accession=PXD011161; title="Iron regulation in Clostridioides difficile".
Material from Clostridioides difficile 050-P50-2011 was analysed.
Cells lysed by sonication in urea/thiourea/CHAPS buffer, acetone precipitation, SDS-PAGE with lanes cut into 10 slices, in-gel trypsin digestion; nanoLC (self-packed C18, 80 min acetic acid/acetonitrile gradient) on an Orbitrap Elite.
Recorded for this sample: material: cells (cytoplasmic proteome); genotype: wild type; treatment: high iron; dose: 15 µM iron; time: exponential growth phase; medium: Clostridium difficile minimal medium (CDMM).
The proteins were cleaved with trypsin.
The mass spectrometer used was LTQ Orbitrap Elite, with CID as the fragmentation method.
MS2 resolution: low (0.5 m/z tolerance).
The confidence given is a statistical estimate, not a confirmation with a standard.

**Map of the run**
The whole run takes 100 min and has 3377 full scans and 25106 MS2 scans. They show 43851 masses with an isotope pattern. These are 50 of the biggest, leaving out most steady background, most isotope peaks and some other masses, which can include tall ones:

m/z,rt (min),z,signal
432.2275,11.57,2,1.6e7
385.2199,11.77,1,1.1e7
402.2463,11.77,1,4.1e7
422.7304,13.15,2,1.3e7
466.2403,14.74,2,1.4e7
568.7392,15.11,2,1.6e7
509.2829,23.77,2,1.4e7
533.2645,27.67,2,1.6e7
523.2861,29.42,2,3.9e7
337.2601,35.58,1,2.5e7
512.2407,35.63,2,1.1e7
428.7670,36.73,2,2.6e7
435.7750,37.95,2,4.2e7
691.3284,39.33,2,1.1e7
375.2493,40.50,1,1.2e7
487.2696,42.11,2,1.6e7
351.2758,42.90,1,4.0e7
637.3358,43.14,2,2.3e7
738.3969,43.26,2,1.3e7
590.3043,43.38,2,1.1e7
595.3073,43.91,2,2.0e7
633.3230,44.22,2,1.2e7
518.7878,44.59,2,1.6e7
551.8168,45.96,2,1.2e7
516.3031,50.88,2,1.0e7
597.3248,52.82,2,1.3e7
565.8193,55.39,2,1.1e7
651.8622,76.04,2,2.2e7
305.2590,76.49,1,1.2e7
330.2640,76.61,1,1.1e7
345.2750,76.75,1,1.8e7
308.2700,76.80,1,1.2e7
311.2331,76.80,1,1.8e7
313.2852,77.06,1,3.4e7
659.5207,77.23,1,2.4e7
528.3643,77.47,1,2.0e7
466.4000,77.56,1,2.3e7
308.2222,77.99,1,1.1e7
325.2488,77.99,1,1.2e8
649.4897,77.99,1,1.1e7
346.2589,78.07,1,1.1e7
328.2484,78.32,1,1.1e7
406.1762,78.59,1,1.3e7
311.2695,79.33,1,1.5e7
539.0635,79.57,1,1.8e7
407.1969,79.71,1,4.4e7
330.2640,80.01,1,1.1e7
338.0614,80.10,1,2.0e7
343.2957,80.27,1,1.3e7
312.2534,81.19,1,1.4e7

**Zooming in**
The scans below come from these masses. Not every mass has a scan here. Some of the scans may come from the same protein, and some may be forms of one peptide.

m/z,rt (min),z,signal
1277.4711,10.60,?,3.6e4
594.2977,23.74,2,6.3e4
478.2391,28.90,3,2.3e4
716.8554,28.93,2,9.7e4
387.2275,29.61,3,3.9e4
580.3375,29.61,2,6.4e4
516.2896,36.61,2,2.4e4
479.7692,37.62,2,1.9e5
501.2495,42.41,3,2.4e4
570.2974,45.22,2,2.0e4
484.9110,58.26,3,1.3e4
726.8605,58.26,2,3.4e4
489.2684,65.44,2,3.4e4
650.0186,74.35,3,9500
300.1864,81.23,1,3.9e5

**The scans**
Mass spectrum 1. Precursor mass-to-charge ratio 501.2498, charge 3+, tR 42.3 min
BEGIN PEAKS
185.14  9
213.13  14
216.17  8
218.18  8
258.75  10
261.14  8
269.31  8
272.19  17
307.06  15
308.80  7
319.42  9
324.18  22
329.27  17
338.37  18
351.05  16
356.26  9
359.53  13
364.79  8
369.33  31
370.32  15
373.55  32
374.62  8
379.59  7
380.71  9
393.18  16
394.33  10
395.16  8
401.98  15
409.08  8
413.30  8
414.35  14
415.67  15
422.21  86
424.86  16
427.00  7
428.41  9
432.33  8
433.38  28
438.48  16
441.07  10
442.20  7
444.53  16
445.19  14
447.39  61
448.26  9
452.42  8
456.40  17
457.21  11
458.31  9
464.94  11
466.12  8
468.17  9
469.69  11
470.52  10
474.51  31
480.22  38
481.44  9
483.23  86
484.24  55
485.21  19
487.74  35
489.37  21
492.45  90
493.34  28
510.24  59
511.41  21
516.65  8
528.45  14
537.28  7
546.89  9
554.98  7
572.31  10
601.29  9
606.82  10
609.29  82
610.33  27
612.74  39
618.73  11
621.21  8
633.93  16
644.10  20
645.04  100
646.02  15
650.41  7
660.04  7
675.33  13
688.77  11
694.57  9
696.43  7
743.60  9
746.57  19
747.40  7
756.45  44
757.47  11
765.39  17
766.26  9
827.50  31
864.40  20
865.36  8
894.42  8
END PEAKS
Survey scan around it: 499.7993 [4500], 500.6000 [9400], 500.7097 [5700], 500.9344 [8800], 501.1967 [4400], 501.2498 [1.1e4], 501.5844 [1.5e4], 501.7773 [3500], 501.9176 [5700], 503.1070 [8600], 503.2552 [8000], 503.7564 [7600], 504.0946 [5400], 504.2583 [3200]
Explained peaks: {"y2 +AK": 218.18, "y4 +YE": 510.24, "y5 +V": 609.29, "y6 +F": 756.45, "y7 +A": 827.50, "y8++ +M[Oxidation]": 487.74, "b6": 528.45, "b7 +M[Oxidation]": 675.33, "b7++": 338.37, "b8++ +A": 373.55, "b9++ +F": 447.39, "b8-H2O++": 364.79, "y3-H2O or b7-H2O++": 329.27, "b4 or y7++": 414.35, "y4 13C": 511.41, "y5 13C": 610.33, "y6 13C": 757.47}
Candidate: KIGDGGM[Oxidation]AFVYEAK (99%)
From: non-specific serine/threonine protein kinase (prkC_2, A0AB74R2A2)

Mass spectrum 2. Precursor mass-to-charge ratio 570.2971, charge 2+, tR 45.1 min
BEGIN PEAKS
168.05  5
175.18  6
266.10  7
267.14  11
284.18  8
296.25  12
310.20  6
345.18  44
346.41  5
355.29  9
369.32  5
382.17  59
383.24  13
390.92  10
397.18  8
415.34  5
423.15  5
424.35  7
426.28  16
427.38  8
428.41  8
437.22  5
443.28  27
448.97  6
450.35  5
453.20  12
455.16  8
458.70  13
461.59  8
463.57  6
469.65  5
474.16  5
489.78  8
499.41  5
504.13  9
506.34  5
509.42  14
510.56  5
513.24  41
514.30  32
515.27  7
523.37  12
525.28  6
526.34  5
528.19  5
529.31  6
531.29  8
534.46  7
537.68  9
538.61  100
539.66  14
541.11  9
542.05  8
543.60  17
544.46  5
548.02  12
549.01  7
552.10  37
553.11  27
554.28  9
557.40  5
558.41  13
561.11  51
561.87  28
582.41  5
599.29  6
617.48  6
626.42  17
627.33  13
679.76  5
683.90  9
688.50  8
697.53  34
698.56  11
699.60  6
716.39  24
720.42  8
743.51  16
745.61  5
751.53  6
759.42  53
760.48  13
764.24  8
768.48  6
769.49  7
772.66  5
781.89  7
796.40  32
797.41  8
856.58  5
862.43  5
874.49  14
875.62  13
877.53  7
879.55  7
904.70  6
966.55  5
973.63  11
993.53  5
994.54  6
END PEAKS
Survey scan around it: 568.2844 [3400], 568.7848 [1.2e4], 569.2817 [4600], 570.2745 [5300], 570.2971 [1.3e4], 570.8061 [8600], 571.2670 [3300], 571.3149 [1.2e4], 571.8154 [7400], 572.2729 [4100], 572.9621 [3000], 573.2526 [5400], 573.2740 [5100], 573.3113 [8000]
Explained peaks: {"y2 +HK": 284.18, "y3 +A": 355.29, "y4 +A": 426.28, "y5 +S": 513.24, "y6 +L": 626.42, "y7 +A": 697.53, "b3 +[Gln->pyro-Glu]-QIA": 296.25, "b4 +M[Oxidation]": 443.28, "b9": 856.58, "b10 +H": 993.53, "b8-NH3": 768.48, "a4": 415.34, "precursor-H2O++": 561.11, "y7 13C": 698.56}
Candidate: [Gln->pyro-Glu]-QIAM[Oxidation]ALSAAHK (99%)
From: non-specific serine/threonine protein kinase (prkC_2, A0AB74R2A2)

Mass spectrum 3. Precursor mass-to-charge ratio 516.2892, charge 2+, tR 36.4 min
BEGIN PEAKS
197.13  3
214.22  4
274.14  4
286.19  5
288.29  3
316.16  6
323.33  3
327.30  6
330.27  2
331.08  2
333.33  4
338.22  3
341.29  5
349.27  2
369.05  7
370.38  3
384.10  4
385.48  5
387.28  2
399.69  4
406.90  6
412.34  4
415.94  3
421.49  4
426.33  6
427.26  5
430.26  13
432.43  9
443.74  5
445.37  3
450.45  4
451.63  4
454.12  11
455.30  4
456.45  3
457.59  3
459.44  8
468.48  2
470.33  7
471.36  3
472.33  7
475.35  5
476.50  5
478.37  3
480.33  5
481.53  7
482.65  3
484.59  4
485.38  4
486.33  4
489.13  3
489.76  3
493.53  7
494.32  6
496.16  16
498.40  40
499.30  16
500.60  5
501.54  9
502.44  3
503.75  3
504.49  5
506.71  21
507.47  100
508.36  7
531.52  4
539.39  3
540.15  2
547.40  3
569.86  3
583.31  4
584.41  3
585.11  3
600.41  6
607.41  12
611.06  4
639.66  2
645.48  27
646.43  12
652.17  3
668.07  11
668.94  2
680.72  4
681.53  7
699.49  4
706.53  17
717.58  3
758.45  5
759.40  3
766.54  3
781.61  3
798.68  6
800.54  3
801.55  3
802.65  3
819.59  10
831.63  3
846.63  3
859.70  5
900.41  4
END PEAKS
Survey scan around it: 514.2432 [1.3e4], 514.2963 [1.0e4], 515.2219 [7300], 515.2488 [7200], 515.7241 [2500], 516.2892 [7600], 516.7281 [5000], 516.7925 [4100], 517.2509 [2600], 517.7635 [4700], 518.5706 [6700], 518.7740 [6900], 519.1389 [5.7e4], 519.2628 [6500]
Explained peaks: {"y3 +VSK": 333.33, "y4 +V": 432.43, "y5 +V": 531.52, "y6 +N": 645.48, "y8 +TI": 859.70, "b4": 387.28, "b5 +N": 501.54, "b6 +V": 600.41, "b7 +V": 699.49, "b8 +V": 798.68, "b7-H2O": 681.53, "b8-NH3": 781.61, "precursor-H2O++": 507.47, "b5 13C": 502.44, "y6 13C": 646.43}
Candidate: GDTINVVVSK (99%)
From: non-specific serine/threonine protein kinase (prkC_2, A0AB74R2A2)

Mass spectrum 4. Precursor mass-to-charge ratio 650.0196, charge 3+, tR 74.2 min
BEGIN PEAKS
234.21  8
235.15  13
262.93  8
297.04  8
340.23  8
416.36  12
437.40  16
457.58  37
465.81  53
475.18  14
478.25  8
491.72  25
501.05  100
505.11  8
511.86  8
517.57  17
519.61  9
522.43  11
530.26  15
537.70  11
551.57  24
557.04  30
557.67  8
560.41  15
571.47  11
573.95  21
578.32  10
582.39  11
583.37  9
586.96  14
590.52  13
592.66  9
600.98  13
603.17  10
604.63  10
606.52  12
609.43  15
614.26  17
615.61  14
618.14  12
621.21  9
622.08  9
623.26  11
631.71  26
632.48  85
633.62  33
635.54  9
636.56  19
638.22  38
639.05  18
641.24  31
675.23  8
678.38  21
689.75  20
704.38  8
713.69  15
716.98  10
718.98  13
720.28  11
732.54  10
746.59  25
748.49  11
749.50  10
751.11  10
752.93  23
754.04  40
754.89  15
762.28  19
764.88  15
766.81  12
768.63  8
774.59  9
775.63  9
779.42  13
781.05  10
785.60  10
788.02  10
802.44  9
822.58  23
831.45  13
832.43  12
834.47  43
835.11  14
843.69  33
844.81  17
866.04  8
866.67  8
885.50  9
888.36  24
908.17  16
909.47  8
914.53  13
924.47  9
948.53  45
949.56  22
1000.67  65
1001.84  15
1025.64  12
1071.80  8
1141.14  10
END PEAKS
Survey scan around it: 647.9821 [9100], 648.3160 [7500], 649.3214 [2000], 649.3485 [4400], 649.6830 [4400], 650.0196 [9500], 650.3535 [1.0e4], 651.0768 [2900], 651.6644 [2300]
Explained peaks: no ion series assigned
Candidate: no reliable match

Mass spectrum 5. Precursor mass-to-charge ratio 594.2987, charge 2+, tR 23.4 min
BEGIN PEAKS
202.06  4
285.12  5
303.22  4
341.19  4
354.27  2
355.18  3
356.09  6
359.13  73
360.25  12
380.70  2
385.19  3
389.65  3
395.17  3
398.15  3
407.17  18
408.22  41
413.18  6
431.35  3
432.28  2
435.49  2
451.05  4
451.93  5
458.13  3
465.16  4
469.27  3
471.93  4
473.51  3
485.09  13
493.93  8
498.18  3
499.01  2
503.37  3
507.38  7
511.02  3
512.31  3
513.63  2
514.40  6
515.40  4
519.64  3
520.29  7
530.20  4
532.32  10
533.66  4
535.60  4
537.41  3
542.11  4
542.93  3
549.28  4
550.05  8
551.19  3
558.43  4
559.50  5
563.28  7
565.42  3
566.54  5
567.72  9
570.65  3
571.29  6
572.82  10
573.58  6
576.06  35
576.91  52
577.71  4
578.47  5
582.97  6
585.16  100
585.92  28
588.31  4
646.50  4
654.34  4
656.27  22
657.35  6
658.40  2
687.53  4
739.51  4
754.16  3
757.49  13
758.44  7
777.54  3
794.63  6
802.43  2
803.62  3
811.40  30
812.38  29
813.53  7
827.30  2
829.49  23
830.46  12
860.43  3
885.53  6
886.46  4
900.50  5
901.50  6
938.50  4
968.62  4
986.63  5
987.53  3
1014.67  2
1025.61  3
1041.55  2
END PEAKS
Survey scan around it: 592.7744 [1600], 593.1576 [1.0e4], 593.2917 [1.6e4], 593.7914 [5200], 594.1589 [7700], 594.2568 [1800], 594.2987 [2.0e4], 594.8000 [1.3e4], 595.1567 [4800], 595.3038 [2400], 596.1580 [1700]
Explained peaks: {"y3 +PDK": 359.13, "y6 +PTV": 656.27, "y7 +T": 757.49, "y8 +Q": 885.53, "y9 +T": 986.63, "b2 +SN": 202.06, "b3 +T": 303.22, "b4 +Q": 431.35, "b5 +T": 532.32, "b8 +PTV": 829.49, "b10 +PD": 1041.55, "y7-H2O": 739.51, "y9-H2O++": 485.09, "b3-H2O": 285.12, "b4-H2O": 413.18, "b8-H2O": 811.40, "precursor-H2O++": 585.16, "y3 13C": 360.25, "y6 13C": 657.35, "y7 13C": 758.44, "b8 13C": 830.46, "y8 13C": 886.46, "y9 13C": 987.53}
Candidate: SNTQTPTVPDK (99%)
From: non-specific serine/threonine protein kinase (prkC_2, A0AB74R2A2)

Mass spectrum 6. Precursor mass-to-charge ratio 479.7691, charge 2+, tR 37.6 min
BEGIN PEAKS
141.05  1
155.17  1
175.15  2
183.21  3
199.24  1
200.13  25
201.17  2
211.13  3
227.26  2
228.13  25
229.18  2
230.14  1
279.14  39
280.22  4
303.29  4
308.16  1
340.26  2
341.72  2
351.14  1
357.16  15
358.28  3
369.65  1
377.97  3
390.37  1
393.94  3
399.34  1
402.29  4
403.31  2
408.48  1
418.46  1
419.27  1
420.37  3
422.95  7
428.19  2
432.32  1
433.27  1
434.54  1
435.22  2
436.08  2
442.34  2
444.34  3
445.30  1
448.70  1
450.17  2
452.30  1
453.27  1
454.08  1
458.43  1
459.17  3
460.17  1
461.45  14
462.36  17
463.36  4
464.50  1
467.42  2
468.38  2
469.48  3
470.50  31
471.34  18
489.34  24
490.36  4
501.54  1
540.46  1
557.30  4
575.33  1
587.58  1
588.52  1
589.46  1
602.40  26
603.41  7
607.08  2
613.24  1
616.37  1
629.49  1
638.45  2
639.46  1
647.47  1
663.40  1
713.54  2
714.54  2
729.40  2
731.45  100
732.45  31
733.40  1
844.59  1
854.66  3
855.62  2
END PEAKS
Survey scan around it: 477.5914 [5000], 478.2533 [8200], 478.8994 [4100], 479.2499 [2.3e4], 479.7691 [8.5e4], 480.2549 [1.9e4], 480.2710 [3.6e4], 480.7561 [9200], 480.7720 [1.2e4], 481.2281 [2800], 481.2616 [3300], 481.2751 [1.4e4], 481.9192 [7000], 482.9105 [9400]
Explained peaks: {"y2 +QR": 303.29, "y3 +V": 402.29, "y4 +S": 489.34, "y5 +I": 602.40, "y6 +E": 731.45, "y7++ +I": 422.95, "b2 +NI": 228.13, "b3 +E": 357.16, "b5 +IS": 557.30, "y6-H2O": 713.54, "b2-NH3": 211.13, "a2": 200.13, "precursor-H2O++": 470.50, "b3 13C": 358.28, "y3 13C": 403.31, "y4 13C": 490.36, "y5 13C": 603.41, "y6 13C": 732.45}
Candidate: NIEISVQR (99%)
From: PTS system transporter subunit IIC (SAMEA1402366_01062, A0AB74R123)

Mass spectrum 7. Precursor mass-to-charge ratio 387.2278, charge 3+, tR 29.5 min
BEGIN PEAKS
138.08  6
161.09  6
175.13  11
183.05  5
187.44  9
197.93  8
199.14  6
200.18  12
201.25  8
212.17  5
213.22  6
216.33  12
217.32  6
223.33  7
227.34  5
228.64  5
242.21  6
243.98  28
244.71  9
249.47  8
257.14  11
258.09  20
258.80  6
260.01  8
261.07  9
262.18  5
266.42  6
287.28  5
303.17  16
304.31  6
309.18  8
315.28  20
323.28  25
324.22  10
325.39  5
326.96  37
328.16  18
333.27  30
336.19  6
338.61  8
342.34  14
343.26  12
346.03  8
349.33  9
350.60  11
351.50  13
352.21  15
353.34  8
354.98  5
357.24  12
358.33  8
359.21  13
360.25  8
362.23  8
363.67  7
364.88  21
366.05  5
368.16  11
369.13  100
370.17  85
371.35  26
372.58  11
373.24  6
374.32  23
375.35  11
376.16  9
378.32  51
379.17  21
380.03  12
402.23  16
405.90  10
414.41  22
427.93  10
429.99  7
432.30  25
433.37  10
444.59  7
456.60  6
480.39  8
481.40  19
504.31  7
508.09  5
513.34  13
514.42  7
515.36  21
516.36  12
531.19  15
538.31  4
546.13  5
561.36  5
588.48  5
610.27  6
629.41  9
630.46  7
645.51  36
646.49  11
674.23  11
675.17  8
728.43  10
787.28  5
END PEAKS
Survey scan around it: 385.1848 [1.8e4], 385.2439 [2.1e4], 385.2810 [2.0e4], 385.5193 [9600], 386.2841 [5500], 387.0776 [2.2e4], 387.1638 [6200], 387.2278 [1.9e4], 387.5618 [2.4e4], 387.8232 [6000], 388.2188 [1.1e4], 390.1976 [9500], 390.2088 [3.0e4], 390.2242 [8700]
Relative to scan 3, the neutral mass is about 128.10 Da heavier. The peaks in common include scan 3's y3, y4 and y6. Moved by the same mass: scan 3's b4 to 515.36 (b5 here), b5 to 629.41 (b6 here), b6 to 728.43 (b7 here).
Explained peaks: {"y3 +VSK": 333.27, "y4 +V": 432.30, "y6 +NV": 645.51, "y6++": 323.28, "b4": 402.23, "b5 +I": 515.36, "b6 +N": 629.41, "b7 +V": 728.43, "b7++": 364.88, "b8++ +V": 414.41, "b6++ or y3-H2O": 315.28, "y4 13C": 433.37, "y6 13C": 646.49}
Candidate: KGDTINVVVSK (99%)
From: non-specific serine/threonine protein kinase (prkC_2, A0AB74R2A2)

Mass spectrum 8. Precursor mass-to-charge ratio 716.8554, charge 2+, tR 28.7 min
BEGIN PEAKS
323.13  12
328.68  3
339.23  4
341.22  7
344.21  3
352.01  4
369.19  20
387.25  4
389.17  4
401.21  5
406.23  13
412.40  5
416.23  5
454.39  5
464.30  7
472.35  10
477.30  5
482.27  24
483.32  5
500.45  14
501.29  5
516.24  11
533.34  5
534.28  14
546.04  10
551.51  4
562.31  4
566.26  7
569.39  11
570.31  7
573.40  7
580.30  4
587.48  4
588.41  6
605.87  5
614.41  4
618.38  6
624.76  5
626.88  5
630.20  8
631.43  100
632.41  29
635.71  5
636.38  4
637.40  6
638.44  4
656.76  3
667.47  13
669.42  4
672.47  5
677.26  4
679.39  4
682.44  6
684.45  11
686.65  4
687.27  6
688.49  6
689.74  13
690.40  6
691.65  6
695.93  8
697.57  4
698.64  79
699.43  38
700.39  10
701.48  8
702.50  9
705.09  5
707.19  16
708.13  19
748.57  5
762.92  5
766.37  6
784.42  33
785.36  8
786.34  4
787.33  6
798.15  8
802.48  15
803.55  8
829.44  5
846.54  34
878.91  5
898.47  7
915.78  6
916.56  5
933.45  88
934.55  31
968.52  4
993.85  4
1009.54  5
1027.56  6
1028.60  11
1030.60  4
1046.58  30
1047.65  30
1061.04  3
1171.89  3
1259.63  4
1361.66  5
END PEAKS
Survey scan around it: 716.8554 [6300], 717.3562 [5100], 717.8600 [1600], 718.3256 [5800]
Explained peaks: {"y4": 406.23, "y5 +A": 477.30, "y6 +G": 534.28, "y7 +P": 631.43, "y9 +QS": 846.54, "y10 +S": 933.45, "y11 +L": 1046.58, "b4": 387.25, "b5 +L": 500.45, "b6 +S": 587.48, "b8 +QS": 802.48, "b11 +PGA": 1027.56, "y6-H2O": 516.24, "y9-NH3": 829.44, "y11-H2O": 1028.60, "b4-H2O": 369.19, "b5-H2O": 482.27, "b6-H2O": 569.39, "b8-H2O": 784.42, "b11-H2O": 1009.54, "a5": 472.35, "precursor-H2O++": 708.13, "b5 13C": 501.29, "y7 13C": 632.41, "b8 13C": 803.55, "y10 13C": 934.55}
Candidate: EGTVLSQSPGAGSSR (99%)
From: non-specific serine/threonine protein kinase (prkC_2, A0AB74R2A2)

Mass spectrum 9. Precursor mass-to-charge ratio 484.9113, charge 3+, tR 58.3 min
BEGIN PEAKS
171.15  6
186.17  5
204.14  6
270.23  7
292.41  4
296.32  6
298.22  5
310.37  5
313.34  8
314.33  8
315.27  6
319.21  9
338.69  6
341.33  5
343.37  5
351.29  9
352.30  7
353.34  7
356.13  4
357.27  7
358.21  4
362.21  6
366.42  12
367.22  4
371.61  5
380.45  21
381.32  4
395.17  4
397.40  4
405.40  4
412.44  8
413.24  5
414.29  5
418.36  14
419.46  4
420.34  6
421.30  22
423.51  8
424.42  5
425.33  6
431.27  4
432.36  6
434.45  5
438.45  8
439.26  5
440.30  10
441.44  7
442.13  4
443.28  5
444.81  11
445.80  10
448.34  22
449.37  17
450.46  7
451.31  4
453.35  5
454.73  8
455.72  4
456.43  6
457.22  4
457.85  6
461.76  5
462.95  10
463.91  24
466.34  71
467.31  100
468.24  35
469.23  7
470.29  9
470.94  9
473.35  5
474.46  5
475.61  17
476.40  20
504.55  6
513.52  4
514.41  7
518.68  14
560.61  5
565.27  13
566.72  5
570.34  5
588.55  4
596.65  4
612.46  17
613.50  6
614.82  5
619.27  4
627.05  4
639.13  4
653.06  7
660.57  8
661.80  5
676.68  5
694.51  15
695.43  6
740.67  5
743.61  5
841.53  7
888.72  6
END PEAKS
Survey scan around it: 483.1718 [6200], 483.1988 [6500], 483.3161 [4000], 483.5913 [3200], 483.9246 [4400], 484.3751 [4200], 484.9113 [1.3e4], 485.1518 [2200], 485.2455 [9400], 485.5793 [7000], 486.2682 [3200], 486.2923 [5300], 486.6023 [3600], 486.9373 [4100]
Explained peaks: {"y2 +GK": 204.14, "y3 +D": 319.21, "y4 +V": 418.36, "y5 +F": 565.27, "y6 +E": 694.51, "y7 +M[Oxidation]": 841.53, "y7++": 421.30, "y8++ +V": 470.94, "b5": 612.46, "b6++ +M[Oxidation]": 380.45, "b7++ +E": 444.81, "b8++ or y9-H2O++": 518.68, "y4 13C": 419.46, "b5 13C": 613.50, "y6 13C": 695.43}
Candidate: VHYIVM[Oxidation]EFVDGK (99%)
From: non-specific serine/threonine protein kinase (prkC_2, A0AB74R2A2)

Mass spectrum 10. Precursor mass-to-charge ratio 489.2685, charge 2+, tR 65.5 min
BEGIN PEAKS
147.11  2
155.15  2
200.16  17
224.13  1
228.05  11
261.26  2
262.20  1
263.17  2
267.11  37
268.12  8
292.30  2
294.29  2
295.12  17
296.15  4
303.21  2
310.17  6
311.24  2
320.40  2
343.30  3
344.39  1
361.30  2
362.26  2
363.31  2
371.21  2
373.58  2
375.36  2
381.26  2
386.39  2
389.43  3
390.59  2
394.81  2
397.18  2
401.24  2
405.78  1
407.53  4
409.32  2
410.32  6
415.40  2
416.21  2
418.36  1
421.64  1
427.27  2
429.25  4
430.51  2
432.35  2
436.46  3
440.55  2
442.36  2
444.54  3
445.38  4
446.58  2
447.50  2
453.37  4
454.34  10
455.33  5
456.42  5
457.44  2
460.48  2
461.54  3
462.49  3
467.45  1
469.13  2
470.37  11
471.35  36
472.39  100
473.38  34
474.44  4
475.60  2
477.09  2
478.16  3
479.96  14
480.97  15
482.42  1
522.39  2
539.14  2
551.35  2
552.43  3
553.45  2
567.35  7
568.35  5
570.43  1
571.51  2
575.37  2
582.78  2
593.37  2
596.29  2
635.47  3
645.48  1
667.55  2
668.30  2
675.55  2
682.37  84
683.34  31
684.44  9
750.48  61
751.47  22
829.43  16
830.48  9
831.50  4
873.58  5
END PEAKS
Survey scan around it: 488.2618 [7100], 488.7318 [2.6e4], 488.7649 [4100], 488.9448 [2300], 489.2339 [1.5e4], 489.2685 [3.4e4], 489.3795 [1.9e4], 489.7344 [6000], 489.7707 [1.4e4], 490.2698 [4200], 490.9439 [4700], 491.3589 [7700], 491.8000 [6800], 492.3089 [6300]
Explained peaks: {"y5": 635.47, "y6 +D": 750.48, "b2 +NI": 228.05, "b3 +D": 343.30, "a2": 200.16, "y6 13C": 751.47}
Candidate: NIDLDFIK (90%)
From: non-specific serine/threonine protein kinase (prkC_2, A0AB74R2A2)

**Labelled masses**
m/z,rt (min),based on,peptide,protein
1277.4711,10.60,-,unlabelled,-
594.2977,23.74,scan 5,SNTQTPTVPDK,non-specific serine/threonine protein kinase (A0AB74R2A2)
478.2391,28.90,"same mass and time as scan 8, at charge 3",EGTVLSQSPGAGSSR,non-specific serine/threonine protein kinase (A0AB74R2A2)
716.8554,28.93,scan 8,EGTVLSQSPGAGSSR,non-specific serine/threonine protein kinase (A0AB74R2A2)
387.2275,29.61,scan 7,KGDTINVVVSK,non-specific serine/threonine protein kinase (A0AB74R2A2)
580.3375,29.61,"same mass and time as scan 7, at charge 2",KGDTINVVVSK,non-specific serine/threonine protein kinase (A0AB74R2A2)
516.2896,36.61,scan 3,GDTINVVVSK,non-specific serine/threonine protein kinase (A0AB74R2A2)
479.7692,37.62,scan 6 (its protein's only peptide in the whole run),NIEISVQR,PTS system transporter subunit IIC (A0AB74R123) (rests on one peptide)
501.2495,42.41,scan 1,KIGDGGM[Oxidation]AFVYEAK,non-specific serine/threonine protein kinase (A0AB74R2A2)
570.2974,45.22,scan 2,[Gln->pyro-Glu]-QIAM[Oxidation]ALSAAHK,non-specific serine/threonine protein kinase (A0AB74R2A2)
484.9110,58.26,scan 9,VHYIVM[Oxidation]EFVDGK,non-specific serine/threonine protein kinase (A0AB74R2A2)
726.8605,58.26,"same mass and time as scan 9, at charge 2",VHYIVM[Oxidation]EFVDGK,non-specific serine/threonine protein kinase (A0AB74R2A2)
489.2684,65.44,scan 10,NIDLDFIK,non-specific serine/threonine protein kinase (A0AB74R2A2)
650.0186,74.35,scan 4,unlabelled,-
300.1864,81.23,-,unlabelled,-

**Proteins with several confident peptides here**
- Scans 1, 2, 3, 5, 7, 8, 9 and 10: 8 peptides of non-specific serine/threonine protein kinase (prkC_2, A0AB74R2A2). These scans cover residues 15-28, 82-93, 116-126, 273-280, 463-473, 515-529 and 547-557 of its 671 residues.